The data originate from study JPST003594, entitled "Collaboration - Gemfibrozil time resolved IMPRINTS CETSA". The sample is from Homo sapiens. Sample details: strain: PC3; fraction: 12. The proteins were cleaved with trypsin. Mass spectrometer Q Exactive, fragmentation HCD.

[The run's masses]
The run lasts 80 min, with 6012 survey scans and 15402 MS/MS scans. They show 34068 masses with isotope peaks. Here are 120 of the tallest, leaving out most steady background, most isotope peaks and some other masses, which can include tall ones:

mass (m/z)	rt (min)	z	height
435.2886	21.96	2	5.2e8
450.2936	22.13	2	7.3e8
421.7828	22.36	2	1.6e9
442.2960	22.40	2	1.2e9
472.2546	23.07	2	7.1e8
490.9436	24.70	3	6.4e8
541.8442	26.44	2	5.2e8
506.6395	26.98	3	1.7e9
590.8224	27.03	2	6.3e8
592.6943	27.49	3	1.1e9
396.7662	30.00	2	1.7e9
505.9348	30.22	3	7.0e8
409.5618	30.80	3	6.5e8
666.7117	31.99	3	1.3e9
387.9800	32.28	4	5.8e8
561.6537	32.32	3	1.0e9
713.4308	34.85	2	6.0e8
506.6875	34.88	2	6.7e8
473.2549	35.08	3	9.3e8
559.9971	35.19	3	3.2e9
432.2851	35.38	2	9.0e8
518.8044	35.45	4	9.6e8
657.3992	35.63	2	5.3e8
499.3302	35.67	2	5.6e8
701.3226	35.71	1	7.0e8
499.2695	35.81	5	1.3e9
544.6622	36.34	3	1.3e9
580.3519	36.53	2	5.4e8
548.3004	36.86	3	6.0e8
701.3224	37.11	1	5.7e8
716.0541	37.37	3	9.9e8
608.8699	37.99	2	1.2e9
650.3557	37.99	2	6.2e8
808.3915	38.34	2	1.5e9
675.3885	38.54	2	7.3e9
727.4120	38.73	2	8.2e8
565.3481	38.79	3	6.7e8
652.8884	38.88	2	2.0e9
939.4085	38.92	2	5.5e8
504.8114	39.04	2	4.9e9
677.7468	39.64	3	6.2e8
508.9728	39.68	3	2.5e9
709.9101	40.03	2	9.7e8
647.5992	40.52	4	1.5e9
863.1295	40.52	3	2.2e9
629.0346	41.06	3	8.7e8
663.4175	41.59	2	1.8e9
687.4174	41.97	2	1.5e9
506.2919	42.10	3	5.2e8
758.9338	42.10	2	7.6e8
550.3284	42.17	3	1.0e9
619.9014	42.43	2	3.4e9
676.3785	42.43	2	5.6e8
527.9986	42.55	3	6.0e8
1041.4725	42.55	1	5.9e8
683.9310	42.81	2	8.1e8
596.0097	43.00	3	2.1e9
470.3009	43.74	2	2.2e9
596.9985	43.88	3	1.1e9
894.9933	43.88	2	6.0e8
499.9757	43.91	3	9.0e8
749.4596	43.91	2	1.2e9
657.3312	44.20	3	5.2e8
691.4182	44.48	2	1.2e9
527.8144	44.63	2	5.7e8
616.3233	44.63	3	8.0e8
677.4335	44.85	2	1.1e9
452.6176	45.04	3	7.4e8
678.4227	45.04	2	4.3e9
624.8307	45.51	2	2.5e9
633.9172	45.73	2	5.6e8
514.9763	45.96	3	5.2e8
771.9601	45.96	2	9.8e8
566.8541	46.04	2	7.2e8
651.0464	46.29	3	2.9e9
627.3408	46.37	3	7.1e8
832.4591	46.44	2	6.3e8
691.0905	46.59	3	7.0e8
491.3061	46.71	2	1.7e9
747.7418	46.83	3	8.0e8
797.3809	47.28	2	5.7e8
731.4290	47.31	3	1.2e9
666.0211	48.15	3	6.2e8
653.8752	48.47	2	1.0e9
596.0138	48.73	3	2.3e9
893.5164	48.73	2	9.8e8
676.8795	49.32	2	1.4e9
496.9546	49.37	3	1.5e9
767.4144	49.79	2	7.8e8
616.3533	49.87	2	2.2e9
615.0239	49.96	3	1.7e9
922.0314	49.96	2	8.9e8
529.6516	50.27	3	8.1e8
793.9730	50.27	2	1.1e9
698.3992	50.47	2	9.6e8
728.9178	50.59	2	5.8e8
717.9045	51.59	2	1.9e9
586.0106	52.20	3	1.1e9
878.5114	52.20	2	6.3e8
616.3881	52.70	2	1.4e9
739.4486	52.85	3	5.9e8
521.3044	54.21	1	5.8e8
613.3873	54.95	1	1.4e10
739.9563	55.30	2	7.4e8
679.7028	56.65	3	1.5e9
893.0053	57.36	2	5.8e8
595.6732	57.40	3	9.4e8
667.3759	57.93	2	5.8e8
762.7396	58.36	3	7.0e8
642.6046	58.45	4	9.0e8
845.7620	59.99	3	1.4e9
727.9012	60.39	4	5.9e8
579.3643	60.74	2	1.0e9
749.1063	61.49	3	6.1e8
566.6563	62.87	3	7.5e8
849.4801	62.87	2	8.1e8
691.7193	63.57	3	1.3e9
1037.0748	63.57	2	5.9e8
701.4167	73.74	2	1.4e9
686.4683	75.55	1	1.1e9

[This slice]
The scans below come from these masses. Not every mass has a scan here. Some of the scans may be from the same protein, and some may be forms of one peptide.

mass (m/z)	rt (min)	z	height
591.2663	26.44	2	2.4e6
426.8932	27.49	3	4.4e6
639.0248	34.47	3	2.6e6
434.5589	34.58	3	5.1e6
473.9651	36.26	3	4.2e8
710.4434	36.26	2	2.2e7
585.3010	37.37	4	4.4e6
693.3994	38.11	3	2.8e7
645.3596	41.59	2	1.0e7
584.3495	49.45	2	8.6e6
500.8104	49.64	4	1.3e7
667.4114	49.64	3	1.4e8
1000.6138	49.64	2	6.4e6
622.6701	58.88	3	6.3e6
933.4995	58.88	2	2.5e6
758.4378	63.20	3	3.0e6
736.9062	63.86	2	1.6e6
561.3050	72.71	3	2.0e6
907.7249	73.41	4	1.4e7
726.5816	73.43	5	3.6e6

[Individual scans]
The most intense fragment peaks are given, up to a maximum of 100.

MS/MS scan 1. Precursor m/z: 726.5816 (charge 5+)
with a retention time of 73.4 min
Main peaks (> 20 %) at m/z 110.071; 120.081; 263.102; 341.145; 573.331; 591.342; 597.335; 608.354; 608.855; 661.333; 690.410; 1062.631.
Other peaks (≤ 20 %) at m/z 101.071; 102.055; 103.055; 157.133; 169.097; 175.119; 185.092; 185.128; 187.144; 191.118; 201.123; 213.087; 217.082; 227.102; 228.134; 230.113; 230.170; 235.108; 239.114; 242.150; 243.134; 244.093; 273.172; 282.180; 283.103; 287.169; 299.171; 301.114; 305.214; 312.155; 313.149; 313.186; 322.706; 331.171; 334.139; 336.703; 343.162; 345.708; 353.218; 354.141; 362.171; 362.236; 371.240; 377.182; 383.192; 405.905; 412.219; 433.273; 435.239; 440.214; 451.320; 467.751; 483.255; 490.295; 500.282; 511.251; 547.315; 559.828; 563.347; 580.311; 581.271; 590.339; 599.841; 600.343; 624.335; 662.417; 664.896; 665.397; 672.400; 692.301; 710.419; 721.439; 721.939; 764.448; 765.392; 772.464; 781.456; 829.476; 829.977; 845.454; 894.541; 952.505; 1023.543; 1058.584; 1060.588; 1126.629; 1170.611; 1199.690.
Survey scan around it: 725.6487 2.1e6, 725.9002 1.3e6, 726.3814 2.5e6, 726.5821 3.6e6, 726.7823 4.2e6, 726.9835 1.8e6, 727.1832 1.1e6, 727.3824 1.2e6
Interpreted peaks: {"101.071": "imm. Q", "102.055": "imm. E", "110.071": "imm. H", "120.081": "imm. F", "175.119": "y1", "230.113": "int. AGT", "282.180": "int. PAL", "299.171": "y5-CH4SO(2+)", "305.214": "whole tag", "313.186": "int. AIQ", "331.171": "y5(2+)", "334.139": "int. FDA", "341.145": "int. PDQ", "343.162": "int. DQV", "353.218": "int. PALA", "354.141": "int. DTH", "362.171": "int. VFD", "362.236": "b1", "371.240": "y3-CH4SO", "433.273": "b2", "435.239": "y3", "440.214": "int. PDQV", "490.295": "b3", "500.282": "y4-CH4SO", "511.251": "int. PDQVA", "563.347": "a4", "573.331": "b4-H2O", "591.342": "b4", "597.335": "y5-CH4SO", "624.335": "int. PDQVAI", "661.333": "y5", "662.417": "a5", "672.400": "b5-H2O", "690.410": "b5", "710.419": "y6-CH4SO", "781.456": "y7-CH4SO", "845.454": "y7", "894.541": "y8-CH4SO", "952.505": "b7", "1023.543": "b8", "1062.631": "y10-CH4SO", "1126.629": "y10", "1170.611": "b9", "1199.690": "y11-CH4SO"}
Putative IDs:
1. [TMTpro]-GAGTVFDAFPDQVAIQLNDTHPALAIPELM[Oxidation]R at M+1	high
From: Glycogen phosphorylase, liver form (PYGL, P06737)

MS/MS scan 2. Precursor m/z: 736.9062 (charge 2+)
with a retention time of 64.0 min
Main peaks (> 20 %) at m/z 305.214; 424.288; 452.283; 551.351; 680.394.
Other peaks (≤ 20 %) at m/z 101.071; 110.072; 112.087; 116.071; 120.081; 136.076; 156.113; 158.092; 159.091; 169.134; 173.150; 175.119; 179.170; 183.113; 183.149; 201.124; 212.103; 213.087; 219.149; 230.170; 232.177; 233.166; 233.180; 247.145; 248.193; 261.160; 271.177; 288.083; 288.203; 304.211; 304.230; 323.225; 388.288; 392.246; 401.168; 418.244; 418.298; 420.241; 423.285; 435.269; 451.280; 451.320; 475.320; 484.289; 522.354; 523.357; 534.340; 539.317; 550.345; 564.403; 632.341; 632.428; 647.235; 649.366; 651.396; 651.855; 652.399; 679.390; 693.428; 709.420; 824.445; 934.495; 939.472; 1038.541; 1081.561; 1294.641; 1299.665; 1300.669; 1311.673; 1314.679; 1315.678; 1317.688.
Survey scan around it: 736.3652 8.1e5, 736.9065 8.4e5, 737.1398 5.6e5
Interpreted peaks: {"112.087": "imm. R-NH3", "120.081": "imm. F", "158.092": "y1-NH3", "175.119": "y1", "271.177": "y2-NH3", "288.203": "y2", "305.214": "whole tag", "392.246": "b1", "418.244": "y3-NH3", "435.269": "y3", "534.340": "y4", "539.317": "b2", "632.341": "y5-NH3", "649.366": "y5", "652.399": "b3", "709.420": "b4", "824.445": "b5", "934.495": "y8", "939.472": "b6", "1038.541": "b7", "1081.561": "y9"}
Putative IDs:
1. [TMTpro]-SFLGDDVFLR	very high
From: Glycogen phosphorylase, liver form (PYGL, P06737)

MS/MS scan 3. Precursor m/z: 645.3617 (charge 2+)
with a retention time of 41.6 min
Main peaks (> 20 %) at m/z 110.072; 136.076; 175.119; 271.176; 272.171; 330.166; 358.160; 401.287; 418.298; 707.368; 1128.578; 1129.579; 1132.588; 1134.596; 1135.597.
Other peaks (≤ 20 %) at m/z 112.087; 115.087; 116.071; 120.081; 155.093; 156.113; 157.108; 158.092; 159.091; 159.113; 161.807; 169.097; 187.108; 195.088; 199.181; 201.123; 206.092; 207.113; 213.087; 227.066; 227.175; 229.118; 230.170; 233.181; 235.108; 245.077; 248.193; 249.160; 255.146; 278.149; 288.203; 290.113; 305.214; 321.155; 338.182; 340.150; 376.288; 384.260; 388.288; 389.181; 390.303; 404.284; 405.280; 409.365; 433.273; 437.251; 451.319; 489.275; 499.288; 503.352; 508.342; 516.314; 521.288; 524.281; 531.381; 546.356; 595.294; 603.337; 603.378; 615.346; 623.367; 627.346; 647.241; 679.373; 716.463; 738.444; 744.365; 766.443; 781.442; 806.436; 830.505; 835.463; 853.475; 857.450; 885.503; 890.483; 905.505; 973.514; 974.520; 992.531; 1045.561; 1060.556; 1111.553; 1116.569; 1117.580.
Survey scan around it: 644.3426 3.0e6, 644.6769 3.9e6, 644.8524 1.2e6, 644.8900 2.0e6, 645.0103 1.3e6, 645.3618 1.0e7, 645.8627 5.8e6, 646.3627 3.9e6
Interpreted peaks: {"112.087": "imm. R-NH3", "136.076": "imm. Y", "157.108": "y1-H2O", "158.092": "y1-NH3", "175.119": "y1", "305.214": "whole tag", "321.155": "y2-NH3", "338.182": "y2", "405.280": "a1", "433.273": "b1", "437.251": "y3", "524.281": "y4", "546.356": "b2", "603.378": "b3", "738.444": "a4", "744.365": "y6", "766.443": "b4", "835.463": "b5-H2O", "853.475": "b5", "857.450": "y7"}
Putative IDs:
1. [TMTpro]-QLGYSVYR	very high
From: N-alpha-acetyltransferase 20 (NAA20, P61599)

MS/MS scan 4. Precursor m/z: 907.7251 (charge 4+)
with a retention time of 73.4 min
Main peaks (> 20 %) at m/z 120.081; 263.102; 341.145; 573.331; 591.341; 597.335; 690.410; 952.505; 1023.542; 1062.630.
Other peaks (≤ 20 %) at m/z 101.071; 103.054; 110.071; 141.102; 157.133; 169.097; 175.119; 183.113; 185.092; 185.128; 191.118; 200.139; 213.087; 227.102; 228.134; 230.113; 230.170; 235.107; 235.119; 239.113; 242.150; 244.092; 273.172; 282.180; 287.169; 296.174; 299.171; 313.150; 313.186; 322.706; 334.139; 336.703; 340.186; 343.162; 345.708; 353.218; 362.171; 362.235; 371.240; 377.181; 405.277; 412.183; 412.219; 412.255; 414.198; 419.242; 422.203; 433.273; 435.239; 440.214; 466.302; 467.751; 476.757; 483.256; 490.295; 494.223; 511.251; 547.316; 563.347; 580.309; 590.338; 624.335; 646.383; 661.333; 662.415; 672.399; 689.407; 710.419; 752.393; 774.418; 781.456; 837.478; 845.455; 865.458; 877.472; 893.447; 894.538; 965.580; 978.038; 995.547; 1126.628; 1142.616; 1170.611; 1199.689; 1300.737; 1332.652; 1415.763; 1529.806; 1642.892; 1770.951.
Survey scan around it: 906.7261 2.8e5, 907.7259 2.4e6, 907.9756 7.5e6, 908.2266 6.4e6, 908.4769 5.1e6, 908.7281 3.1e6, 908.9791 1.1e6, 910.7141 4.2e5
Interpreted peaks: {"101.071": "imm. Q", "110.071": "imm. H", "120.081": "imm. F", "141.102": "int. PA-CO", "157.133": "int. AI-CO", "169.097": "int. PA", "175.119": "y1", "185.092": "int. PD-CO", "185.128": "int. AI", "200.139": "int. QV-CO", "213.087": "int. PD", "227.102": "int. PE", "228.134": "int. QV", "230.113": "int. AGT", "235.107": "int. FD-CO", "235.119": "int. HP", "239.113": "int. TH", "242.150": "int. IQ", "244.092": "int. DQ", "263.102": "int. FD", "282.180": "int. PAL", "299.171": "int. QVA", "313.186": "int. AIQ", "334.139": "int. FDA", "340.186": "int. IPE", "341.145": "int. PDQ", "343.162": "int. DQV", "353.218": "int. PALA", "362.171": "int. VFD", "362.235": "b1", "371.240": "y3-CH4SO", "405.277": "a2", "412.255": "int. QVAI", "414.198": "int. DQVA", "419.242": "int. HPAL", "433.273": "b2", "435.239": "y3", "440.214": "int. PDQV", "466.302": "int. PALAI", "490.295": "b3", "511.251": "int. PDQVA", "563.347": "a4", "573.331": "b4-H2O", "591.341": "b4", "597.335": "y5-CH4SO", "624.335": "int. PDQVAI", "661.333": "y5", "662.415": "a5", "672.399": "b5-H2O", "690.410": "b5", "710.419": "y6-CH4SO", "774.418": "y6", "781.456": "y7-CH4SO", "837.478": "b6", "845.455": "y7", "894.538": "y8-CH4SO", "952.505": "b7", "965.580": "y9-CH4SO", "995.547": "a8", "1023.542": "b8", "1062.630": "y10-CH4SO", "1126.628": "y10", "1142.616": "a9", "1170.611": "b9", "1199.689": "y11-CH4SO", "1300.737": "y12-CH4SO", "1415.763": "y13-CH4SO", "1529.806": "y14-CH4SO", "1642.892": "y15-CH4SO", "1770.951": "y16-CH4SO"}
Putative IDs:
1. [TMTpro]-GAGTVFDAFPDQVAIQLNDTHPALAIPELM[Oxidation]R	very high
From: Glycogen phosphorylase, liver form (PYGL, P06737)

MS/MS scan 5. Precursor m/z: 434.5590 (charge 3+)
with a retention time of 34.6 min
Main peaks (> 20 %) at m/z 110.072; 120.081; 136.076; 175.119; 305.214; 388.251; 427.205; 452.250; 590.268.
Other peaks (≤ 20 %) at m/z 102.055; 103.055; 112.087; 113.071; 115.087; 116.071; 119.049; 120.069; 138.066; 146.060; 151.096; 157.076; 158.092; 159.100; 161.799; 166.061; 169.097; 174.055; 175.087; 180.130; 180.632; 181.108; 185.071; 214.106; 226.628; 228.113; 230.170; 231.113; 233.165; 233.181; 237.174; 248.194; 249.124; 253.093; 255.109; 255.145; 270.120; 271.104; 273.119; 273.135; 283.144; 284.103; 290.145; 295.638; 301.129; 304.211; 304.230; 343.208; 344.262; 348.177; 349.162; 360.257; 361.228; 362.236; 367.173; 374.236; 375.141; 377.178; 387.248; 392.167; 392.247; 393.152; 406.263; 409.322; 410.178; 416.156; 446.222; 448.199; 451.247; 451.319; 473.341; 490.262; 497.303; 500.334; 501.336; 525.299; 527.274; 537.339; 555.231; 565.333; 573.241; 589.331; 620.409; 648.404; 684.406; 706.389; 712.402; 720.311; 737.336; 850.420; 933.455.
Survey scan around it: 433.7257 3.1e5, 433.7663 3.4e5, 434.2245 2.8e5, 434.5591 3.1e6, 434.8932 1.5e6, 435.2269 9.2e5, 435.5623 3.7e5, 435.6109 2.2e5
Interpreted peaks: {"110.072": "imm. H", "112.087": "imm. R-NH3", "120.081": "imm. F", "136.076": "imm. Y", "158.092": "y1-NH3", "175.119": "y1", "214.106": "y3(2+)", "253.093": "int. HD", "273.119": "y2-NH3", "273.135": "int. YH-CO", "290.145": "y2", "295.638": "y4(2+)", "301.129": "int. YH", "305.214": "whole tag", "410.178": "y3-NH3", "416.156": "int. YHD", "427.205": "y3", "448.199": "int. FYH", "452.250": "b1", "501.336": "b2-CH4SO", "537.339": "a2", "565.333": "b2", "573.241": "y4-NH3", "590.268": "y4", "648.404": "b3-CH4SO", "684.406": "a3", "712.402": "b3", "720.311": "y5-NH3", "737.336": "y5", "850.420": "y6"}
Putative IDs:
1. [TMTpro]-M[Oxidation]LFYHDR	very high
From: Glycogen phosphorylase, liver form (PYGL, P06737)

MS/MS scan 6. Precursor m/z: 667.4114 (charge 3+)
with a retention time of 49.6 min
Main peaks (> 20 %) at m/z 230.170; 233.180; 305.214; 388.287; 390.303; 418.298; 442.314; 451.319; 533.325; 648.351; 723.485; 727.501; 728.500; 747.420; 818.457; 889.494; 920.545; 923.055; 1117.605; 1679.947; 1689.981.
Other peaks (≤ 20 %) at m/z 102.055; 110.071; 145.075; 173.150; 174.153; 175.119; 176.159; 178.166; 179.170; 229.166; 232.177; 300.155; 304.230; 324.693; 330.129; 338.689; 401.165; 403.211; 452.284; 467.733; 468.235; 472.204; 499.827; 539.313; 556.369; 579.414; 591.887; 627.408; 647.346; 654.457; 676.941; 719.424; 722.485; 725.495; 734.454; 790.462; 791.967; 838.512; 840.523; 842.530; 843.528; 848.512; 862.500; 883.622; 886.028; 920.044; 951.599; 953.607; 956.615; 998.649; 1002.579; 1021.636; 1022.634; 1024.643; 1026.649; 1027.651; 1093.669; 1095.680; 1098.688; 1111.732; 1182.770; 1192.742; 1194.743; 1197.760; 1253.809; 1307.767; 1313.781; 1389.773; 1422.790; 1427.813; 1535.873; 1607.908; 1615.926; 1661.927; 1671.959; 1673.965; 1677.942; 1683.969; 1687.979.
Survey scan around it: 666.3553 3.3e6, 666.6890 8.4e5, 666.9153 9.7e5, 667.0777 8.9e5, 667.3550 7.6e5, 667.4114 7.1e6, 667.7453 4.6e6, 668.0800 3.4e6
Interpreted peaks: {"300.155": "int. ALD", "305.214": "whole tag", "330.129": "int. DDV", "390.303": "a1", "401.165": "int. DDVA", "418.298": "b1", "442.314": "y2(2+)", "451.319": "y1", "499.827": "y3(2+)", "533.325": "b2", "556.369": "y4(2+)", "591.887": "y5(2+)", "627.408": "y6(2+)", "648.351": "b3", "676.941": "y7(2+)", "719.424": "a4", "734.454": "y8(2+)", "747.420": "b4", "790.462": "a5", "791.967": "y9(2+)", "818.457": "b5", "883.622": "y2", "889.494": "b6", "998.649": "y3", "1002.579": "b7", "1111.732": "y4", "1117.605": "b8", "1182.770": "y5", "1253.809": "y6"}
Putative IDs:
1. [TMTpro]-IDDVAALDK[TMTpro]K[TMTpro]	very high
From: Glycogen phosphorylase, liver form (PYGL, P06737)

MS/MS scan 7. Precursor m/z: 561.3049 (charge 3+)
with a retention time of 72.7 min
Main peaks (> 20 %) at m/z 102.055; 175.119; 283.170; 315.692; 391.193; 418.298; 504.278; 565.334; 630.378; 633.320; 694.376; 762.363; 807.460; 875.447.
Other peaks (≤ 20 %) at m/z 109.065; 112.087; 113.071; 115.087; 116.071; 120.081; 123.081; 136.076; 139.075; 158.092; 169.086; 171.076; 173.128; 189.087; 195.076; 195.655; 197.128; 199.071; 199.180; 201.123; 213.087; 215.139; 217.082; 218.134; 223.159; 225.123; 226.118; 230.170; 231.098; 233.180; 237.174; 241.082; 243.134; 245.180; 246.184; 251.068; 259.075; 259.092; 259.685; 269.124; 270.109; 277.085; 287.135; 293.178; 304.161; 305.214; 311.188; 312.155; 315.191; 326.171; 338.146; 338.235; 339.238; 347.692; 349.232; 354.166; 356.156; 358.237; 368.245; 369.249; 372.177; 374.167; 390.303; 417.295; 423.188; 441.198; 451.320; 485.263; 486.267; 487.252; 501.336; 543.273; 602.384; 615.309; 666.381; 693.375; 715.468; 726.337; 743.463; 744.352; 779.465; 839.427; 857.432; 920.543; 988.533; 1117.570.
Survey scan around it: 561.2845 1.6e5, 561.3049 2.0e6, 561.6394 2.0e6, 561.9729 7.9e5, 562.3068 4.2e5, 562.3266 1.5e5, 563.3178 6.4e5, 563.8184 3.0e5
Interpreted peaks: {"102.055": "imm. E", "112.087": "imm. R-NH3", "158.092": "y1-NH3", "173.128": "int. IS-CO", "175.119": "y1", "189.087": "int. SE-CO", "199.071": "int. SE-H2O", "201.123": "int. IS", "215.139": "int. EL-CO", "217.082": "int. SE", "225.123": "int. EL-H2O", "231.098": "int. EE-CO", "241.082": "int. EE-H2O", "243.134": "int. EL", "259.075": "int. M[Oxidation]E-H2O", "259.092": "int. EE", "277.085": "int. M[Oxidation]E", "287.135": "y2-NH3", "304.161": "y2", "305.214": "whole tag", "354.166": "int. LEE-H2O", "372.177": "int. LEE", "374.167": "y3-NH3", "390.303": "a1", "391.193": "y3", "418.298": "b1", "485.263": "int. ELLE", "486.267": "y4-H2O", "487.252": "y4-NH3", "501.336": "b2-CH4SO", "504.278": "y4", "565.334": "b2", "615.309": "y5-H2O", "630.378": "b3-CH4SO", "633.320": "y5", "666.381": "a3", "694.376": "b3", "743.463": "b4-CH4SO", "744.352": "y6-H2O", "762.363": "y6", "779.465": "a4", "807.460": "b4", "857.432": "y7-H2O", "875.447": "y7", "920.543": "b5", "988.533": "y8", "1117.570": "y9"}
Putative IDs:
1. [TMTpro]-LM[Oxidation]ELLEEISER	very high
From: N-alpha-acetyltransferase 20 (NAA20, P61599)

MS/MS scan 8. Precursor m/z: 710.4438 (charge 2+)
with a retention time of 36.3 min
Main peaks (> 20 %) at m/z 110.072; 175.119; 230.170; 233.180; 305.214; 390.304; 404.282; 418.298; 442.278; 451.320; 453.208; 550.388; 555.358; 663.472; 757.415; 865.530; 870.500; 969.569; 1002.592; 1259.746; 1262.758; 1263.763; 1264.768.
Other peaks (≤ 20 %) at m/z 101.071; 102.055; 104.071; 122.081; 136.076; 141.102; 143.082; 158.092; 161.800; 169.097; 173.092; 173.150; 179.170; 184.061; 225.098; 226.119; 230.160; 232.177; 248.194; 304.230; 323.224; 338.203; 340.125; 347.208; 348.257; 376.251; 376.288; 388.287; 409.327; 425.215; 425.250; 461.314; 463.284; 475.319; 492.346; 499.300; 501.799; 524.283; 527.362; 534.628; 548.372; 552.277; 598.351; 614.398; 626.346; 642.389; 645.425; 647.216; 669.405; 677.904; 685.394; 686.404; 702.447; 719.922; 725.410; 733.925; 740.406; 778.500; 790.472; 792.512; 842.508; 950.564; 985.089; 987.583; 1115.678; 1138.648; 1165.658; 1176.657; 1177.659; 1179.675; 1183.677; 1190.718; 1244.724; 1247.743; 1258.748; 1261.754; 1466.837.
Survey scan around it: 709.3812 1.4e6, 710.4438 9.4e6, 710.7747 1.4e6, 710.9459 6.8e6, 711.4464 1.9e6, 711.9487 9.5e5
Interpreted peaks: {"110.072": "imm. H", "225.098": "int. HS", "305.214": "whole tag", "340.125": "int. HSD", "390.304": "a1", "418.298": "b1", "451.320": "y1", "453.208": "int. HSDI", "501.799": "y6(2+)", "527.362": "a2", "550.388": "y2", "555.358": "b2", "614.398": "a3", "642.389": "b3", "663.472": "y3", "757.415": "b4", "778.500": "y4", "842.508": "a5", "865.530": "y5", "870.500": "b5", "969.569": "b6", "1002.592": "y6"}
Putative IDs:
1. [TMTpro]-IHSDIVK[TMTpro]	very high
From: Glycogen phosphorylase, liver form (PYGL, P06737)

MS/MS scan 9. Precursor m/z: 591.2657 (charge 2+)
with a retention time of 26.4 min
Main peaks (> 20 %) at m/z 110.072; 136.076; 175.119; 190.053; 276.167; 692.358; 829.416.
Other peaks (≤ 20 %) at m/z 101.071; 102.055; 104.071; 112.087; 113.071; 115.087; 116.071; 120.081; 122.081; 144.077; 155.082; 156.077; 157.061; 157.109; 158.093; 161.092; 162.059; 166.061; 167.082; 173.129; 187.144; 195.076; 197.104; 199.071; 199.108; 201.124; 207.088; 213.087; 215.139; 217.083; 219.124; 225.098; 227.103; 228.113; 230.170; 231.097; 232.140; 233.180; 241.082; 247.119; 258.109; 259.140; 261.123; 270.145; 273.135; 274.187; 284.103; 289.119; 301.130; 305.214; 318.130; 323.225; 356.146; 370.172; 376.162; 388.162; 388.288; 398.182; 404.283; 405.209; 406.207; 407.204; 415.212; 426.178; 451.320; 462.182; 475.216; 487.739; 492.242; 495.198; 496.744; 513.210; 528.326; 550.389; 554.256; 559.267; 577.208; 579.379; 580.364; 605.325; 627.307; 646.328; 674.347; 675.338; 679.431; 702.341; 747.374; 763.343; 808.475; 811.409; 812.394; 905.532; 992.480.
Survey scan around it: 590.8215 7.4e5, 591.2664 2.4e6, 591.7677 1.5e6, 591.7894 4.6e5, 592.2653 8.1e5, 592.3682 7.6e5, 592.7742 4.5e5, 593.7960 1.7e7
Interpreted peaks: {"102.055": "imm. E", "110.072": "imm. H", "112.087": "imm. R-NH3", "136.076": "imm. Y", "157.109": "y1-H2O", "158.093": "y1-NH3", "162.059": "a1", "173.129": "int. SL-CO", "175.119": "y1", "190.053": "b1", "197.104": "int. HS-CO", "199.071": "int. SE-H2O", "201.124": "int. SL", "207.088": "int. HS-H2O", "213.087": "int. ET-H2O", "217.083": "int. SE", "225.098": "int. HS", "231.097": "int. ET", "259.140": "y2-NH3", "273.135": "int. YH-CO", "276.167": "y2", "289.119": "b2-CH4SO", "301.130": "int. YH", "318.130": "int. SET", "388.162": "int. YHS", "405.209": "y3", "406.207": "y7-H2O(2+)", "415.212": "y7(2+)", "426.178": "b3-CH4SO", "462.182": "a3", "475.216": "y4-NH3", "487.739": "y8-H2O(2+)", "492.242": "y4", "496.744": "y8(2+)", "513.210": "b4-CH4SO", "559.267": "prec-CH4SO(2+)", "577.208": "b4", "605.325": "y5", "674.347": "y6-H2O", "675.338": "y6-NH3", "692.358": "y6", "811.409": "y7-H2O", "812.394": "y7-NH3", "829.416": "y7", "992.480": "y8"}
Putative IDs:
1. [Acetyl]-M[Oxidation]YHSLSETR	very high
From: TBC1 domain family member 5 (TBC1D5, Q92609)

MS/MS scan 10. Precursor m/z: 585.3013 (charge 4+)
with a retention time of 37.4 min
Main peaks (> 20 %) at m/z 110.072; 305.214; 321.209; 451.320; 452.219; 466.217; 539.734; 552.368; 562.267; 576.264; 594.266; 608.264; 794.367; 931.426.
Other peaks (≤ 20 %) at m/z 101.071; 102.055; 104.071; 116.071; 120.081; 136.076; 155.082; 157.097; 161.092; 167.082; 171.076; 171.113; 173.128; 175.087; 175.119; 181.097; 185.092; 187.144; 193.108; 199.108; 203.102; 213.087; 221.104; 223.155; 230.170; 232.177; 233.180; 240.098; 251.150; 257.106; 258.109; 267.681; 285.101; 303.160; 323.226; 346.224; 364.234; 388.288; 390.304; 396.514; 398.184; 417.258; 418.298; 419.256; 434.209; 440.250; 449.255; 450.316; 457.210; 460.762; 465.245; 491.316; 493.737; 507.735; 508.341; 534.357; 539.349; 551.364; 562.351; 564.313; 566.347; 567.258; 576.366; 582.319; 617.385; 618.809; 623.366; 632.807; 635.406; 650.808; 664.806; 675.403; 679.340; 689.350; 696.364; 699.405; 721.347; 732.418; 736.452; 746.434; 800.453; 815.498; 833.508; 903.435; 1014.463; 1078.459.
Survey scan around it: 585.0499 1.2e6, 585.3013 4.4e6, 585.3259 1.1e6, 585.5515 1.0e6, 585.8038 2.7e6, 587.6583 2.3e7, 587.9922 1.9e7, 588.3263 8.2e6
Interpreted peaks: {"110.072": "imm. H", "171.113": "int. PT-CO", "181.097": "int. PT-H2O", "199.108": "int. PT", "223.155": "int. HL-CO", "251.150": "int. HL", "257.106": "int. HM[Oxidation]-CO", "267.681": "y2-H2O(2+)", "285.101": "int. HM[Oxidation]", "305.214": "whole tag", "364.234": "int. HLI", "398.184": "int. M[Oxidation]HL", "417.258": "y5-CH4SO(2+)", "440.250": "y5-H2O(2+)", "449.255": "y5(2+)", "451.320": "y1", "457.210": "b5-H2O(2+)", "465.245": "b1", "466.217": "b5(2+)", "534.357": "y2-H2O", "539.734": "b6(2+)", "552.368": "y2", "564.313": "b2", "608.264": "b7(2+)", "635.406": "y3-CH4SO", "664.806": "b8(2+)", "679.340": "b3", "699.405": "y3", "721.347": "b9(2+)", "736.452": "y4-CH4SO", "794.367": "b4", "800.453": "y4", "833.508": "y5-CH4SO", "903.435": "a5", "931.426": "b5", "1014.463": "b6-CH4SO", "1078.459": "b6"}
Putative IDs:
1. [TMTpro]-C[Carbamidomethyl]VDDHM[Oxidation]HLIPTM[Oxidation]TK[TMTpro]	very high
From: Protein FAM136A (FAM136A, Q96C01)

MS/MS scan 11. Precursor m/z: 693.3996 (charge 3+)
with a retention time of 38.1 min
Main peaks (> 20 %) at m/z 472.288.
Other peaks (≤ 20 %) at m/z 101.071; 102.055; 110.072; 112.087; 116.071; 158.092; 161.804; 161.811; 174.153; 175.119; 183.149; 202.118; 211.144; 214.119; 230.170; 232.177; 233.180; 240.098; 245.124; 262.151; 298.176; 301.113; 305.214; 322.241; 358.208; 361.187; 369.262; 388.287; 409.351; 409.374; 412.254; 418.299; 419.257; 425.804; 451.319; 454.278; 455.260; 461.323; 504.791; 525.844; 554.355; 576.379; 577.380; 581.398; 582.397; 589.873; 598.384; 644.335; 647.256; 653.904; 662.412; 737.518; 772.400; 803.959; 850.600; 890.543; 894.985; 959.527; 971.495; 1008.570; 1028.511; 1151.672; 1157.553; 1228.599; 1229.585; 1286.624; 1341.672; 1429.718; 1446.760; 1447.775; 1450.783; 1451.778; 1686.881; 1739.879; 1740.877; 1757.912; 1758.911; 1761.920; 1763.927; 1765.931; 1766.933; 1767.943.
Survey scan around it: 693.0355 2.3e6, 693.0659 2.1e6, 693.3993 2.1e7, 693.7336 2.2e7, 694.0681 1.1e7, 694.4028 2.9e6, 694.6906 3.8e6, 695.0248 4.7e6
Interpreted peaks: {"101.071": "imm. Q", "102.055": "imm. E", "112.087": "imm. R-NH3", "158.092": "y1-NH3", "175.119": "y1", "183.149": "int. PL-CO", "211.144": "int. PL", "245.124": "y2-NH3", "262.151": "y2", "298.176": "int. PLS", "301.113": "int. QGD", "305.214": "whole tag", "358.208": "y3-NH3", "369.262": "b1(2+)", "425.804": "b2(2+)", "454.278": "y4-H2O", "455.260": "y4-NH3", "461.323": "b3(2+)", "472.288": "y4", "525.844": "b4(2+)", "554.355": "b5(2+)", "589.873": "b6(2+)", "644.335": "y6", "653.904": "b7(2+)", "737.518": "b1", "772.400": "y7", "803.959": "b10(2+)", "850.600": "b2", "971.495": "y9", "1028.511": "y10", "1157.553": "y11", "1228.599": "y12", "1341.672": "y13"}
Putative IDs:
1. [TMTpro]-K[TMTpro]IAEGAQQGDPLSR	very high
From: N-acetyl-D-glucosamine kinase (NAGK, Q9UJ70)

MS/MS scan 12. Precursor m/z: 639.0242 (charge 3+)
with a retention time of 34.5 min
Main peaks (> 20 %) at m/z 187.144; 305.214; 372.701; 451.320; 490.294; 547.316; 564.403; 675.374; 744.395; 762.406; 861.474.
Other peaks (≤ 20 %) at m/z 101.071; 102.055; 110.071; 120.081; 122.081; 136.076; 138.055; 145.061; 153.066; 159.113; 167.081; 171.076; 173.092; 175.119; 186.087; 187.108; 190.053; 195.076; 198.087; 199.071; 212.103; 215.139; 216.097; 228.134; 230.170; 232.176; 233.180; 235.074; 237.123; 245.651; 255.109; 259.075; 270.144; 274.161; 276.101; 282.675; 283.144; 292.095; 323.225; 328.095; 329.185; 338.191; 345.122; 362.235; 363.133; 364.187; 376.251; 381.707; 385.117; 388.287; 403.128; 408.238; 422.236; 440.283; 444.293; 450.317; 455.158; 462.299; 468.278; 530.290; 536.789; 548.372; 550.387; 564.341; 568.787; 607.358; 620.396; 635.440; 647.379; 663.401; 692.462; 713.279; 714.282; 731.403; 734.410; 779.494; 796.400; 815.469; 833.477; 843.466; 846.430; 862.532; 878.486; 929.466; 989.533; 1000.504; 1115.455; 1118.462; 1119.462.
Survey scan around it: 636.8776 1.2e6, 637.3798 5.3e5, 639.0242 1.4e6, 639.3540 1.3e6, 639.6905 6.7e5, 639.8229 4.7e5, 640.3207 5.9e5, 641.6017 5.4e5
Interpreted peaks: {"101.071": "imm. Q", "145.061": "int. SG", "159.113": "int. SV-CO", "186.087": "int. QG", "187.108": "int. SV", "198.087": "int. QS-H2O", "216.097": "int. QS", "228.134": "int. VQ", "235.074": "int. M[Oxidation]S", "276.101": "int. QM[Oxidation]", "292.095": "int. M[Oxidation]SG", "305.214": "whole tag", "345.122": "int. QM[Oxidation]S-H2O", "362.235": "b1", "363.133": "int. QM[Oxidation]S", "451.320": "y1", "462.299": "a2", "490.294": "b2", "530.290": "b3-NH3", "547.316": "b3", "564.403": "y2", "635.440": "y3", "647.379": "a4", "675.374": "b4", "692.462": "y4", "734.410": "a5", "744.395": "b5-H2O", "762.406": "b5", "779.494": "y5", "833.477": "a6", "843.466": "b6-H2O", "861.474": "b6", "862.532": "y6-CH4SO", "989.533": "b7"}
Putative IDs:
1. [TMTpro]-GQGQSVQM[Oxidation]SGAIK[TMTpro]	very high
From: TBC1 domain family member 5 (TBC1D5, Q92609)

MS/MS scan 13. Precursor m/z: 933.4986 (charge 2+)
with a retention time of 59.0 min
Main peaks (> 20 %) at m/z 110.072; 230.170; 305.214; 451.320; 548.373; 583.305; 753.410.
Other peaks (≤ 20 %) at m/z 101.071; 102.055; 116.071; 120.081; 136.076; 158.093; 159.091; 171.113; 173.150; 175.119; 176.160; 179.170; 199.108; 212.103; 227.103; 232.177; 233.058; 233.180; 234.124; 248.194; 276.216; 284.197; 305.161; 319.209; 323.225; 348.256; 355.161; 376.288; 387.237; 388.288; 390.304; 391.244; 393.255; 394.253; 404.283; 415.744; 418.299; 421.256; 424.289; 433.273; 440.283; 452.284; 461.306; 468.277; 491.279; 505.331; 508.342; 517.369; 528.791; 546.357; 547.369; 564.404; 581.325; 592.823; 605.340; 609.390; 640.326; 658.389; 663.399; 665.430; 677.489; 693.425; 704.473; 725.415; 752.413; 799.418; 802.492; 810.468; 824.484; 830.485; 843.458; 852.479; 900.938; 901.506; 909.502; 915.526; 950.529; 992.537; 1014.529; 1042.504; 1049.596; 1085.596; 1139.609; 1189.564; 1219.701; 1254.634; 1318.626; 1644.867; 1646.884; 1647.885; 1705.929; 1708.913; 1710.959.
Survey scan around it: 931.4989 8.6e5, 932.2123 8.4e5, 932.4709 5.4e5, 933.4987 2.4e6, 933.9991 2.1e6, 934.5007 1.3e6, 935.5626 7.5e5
Interpreted peaks: {"120.081": "imm. F", "136.076": "imm. Y", "305.214": "whole tag", "440.283": "a1", "451.320": "y1", "468.277": "b1", "548.373": "y2", "583.305": "b2", "640.326": "b3", "663.399": "y3", "725.415": "a4", "753.410": "b4", "810.468": "y4", "824.484": "a5", "852.479": "b5", "901.506": "prec-CH4SO(2+)", "909.502": "b6", "950.529": "y6-CH4SO", "992.537": "b7-CH4SO", "1014.529": "y6", "1049.596": "y7-CH4SO", "1139.609": "b8-CH4SO", "1219.701": "y9-CH4SO", "1254.634": "b9-CH4SO", "1318.626": "b9"}
Putative IDs:
1. [TMTpro]-YDGLVGM[Oxidation]FDPK[TMTpro]	very high
From: Histidine--tRNA ligase, cytoplasmic (HARS1, P12081) (or a close relative)

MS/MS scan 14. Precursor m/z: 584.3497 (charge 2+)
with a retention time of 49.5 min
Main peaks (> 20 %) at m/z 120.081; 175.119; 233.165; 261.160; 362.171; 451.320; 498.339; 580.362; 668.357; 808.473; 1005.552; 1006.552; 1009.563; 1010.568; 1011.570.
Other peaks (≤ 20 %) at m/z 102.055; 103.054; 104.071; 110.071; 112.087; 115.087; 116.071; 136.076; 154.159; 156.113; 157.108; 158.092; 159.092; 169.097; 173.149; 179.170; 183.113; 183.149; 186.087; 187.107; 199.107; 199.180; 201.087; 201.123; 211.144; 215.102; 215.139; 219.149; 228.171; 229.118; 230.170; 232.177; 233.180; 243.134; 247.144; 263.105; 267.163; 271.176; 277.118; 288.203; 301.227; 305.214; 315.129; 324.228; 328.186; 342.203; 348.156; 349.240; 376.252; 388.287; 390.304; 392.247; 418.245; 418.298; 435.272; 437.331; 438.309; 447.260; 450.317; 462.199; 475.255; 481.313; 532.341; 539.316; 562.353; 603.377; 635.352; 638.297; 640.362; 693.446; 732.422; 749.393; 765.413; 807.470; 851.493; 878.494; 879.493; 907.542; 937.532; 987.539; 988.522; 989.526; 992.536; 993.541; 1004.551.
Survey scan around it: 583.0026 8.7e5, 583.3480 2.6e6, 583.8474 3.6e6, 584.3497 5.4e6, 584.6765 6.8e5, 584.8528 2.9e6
Interpreted peaks: {"102.055": "imm. E", "120.081": "imm. F", "233.165": "a2", "261.160": "b2", "305.214": "whole tag", "328.186": "int. VDI", "362.171": "int. FVD", "447.260": "a4", "451.320": "y1", "475.255": "b4", "562.353": "y2-H2O", "580.362": "y2", "693.446": "y3", "808.473": "y4", "907.542": "y5"}
Putative IDs:
1. IFVDIEK[TMTpro]	very high
From: Glycogen phosphorylase, liver form (PYGL, P06737)

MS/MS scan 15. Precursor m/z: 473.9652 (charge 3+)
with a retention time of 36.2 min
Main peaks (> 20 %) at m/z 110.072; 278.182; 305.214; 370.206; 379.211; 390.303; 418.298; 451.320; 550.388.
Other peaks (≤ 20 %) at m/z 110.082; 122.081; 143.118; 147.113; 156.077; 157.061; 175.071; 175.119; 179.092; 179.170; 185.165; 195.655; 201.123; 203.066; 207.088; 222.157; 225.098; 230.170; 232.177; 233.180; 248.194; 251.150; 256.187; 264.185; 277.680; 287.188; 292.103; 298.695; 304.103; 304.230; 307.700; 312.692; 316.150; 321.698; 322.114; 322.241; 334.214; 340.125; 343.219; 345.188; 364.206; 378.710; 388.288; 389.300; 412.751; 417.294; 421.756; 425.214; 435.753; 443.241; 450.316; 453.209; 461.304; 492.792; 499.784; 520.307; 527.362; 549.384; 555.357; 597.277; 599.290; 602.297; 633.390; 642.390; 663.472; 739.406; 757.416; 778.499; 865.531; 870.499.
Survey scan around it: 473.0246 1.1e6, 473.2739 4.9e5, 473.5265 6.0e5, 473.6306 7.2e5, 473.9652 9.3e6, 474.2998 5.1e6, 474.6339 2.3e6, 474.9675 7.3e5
Same neutral mass as scan 8, at another charge and at about the same time. Recurring here: that scan's b3, b4, b5, y1, y2, y3, y4 and y5.
Interpreted peaks: {"110.072": "imm. H", "175.071": "int. SD-CO", "203.066": "int. SD", "207.088": "int. HS-H2O", "225.098": "int. HS", "278.182": "b2(2+)", "305.214": "whole tag", "312.692": "b3-H2O(2+)", "316.150": "int. SDI", "321.698": "b3(2+)", "322.114": "int. HSD-H2O", "340.125": "int. HSD", "370.206": "b4-H2O(2+)", "379.211": "b4(2+)", "390.303": "a1", "418.298": "b1", "435.753": "b5(2+)", "451.320": "y1", "453.209": "int. HSDI", "492.792": "y6-H2O(2+)", "527.362": "a2", "550.388": "y2", "555.357": "b2", "642.390": "b3", "663.472": "y3", "739.406": "b4-H2O", "757.416": "b4", "778.499": "y4", "865.531": "y5", "870.499": "b5"}
Putative IDs:
1. [TMTpro]-IHSDIVK[TMTpro]	very high
From: Glycogen phosphorylase, liver form (PYGL, P06737)

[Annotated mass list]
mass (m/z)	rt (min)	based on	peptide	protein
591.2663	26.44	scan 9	[Acetyl]-M[Oxidation]YHSLSETR	TBC1D5
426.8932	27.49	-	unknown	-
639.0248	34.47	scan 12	[TMTpro]-GQGQSVQM[Oxidation]SGAIK[TMTpro]	TBC1D5
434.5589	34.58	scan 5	[TMTpro]-M[Oxidation]LFYHDR	PYGL
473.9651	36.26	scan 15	[TMTpro]-IHSDIVK[TMTpro]	PYGL
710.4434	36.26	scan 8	[TMTpro]-IHSDIVK[TMTpro]	PYGL
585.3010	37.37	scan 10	[TMTpro]-C[Carbamidomethyl]VDDHM[Oxidation]HLIPTM[Oxidation]TK[TMTpro]	FAM136A
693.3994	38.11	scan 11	[TMTpro]-K[TMTpro]IAEGAQQGDPLSR	NAGK
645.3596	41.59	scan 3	[TMTpro]-QLGYSVYR	NAA20
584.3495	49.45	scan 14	IFVDIEK[TMTpro]	PYGL
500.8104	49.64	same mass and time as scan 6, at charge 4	[TMTpro]-IDDVAALDK[TMTpro]K[TMTpro]	PYGL
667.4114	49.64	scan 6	[TMTpro]-IDDVAALDK[TMTpro]K[TMTpro]	PYGL
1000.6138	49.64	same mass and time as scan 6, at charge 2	[TMTpro]-IDDVAALDK[TMTpro]K[TMTpro]	PYGL
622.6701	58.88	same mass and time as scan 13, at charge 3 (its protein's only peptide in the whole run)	[TMTpro]-YDGLVGM[Oxidation]FDPK[TMTpro]	HARS1 (or a close relative) (rests on one peptide)
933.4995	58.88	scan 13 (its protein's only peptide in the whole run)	[TMTpro]-YDGLVGM[Oxidation]FDPK[TMTpro]	HARS1 (or a close relative) (rests on one peptide)
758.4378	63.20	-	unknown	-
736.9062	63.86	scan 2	[TMTpro]-SFLGDDVFLR	PYGL
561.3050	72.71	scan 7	[TMTpro]-LM[Oxidation]ELLEEISER	NAA20
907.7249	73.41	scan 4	[TMTpro]-GAGTVFDAFPDQVAIQLNDTHPALAIPELM[Oxidation]R	PYGL
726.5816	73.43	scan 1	[TMTpro]-GAGTVFDAFPDQVAIQLNDTHPALAIPELM[Oxidation]R at M+1	PYGL

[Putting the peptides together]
- Scans 1, 2, 4, 5, 6, 8, 14 and 15: 6 peptides of Glycogen phosphorylase, liver form (PYGL, P06737). These scans cover residues 322-359, 459-465, 524-533, 716-725 and 765-771 of its 847 residues.
- Scans 3 and 7: 2 peptides of N-alpha-acetyltransferase 20 (NAA20, P61599). These scans cover residues 92-102 and 125-132 of its 178 residues.
- Scans 9 and 12: 2 peptides of TBC1 domain family member 5 (TBC1D5, Q92609). These scans cover residues 1-9 and 685-697 of its 795 residues.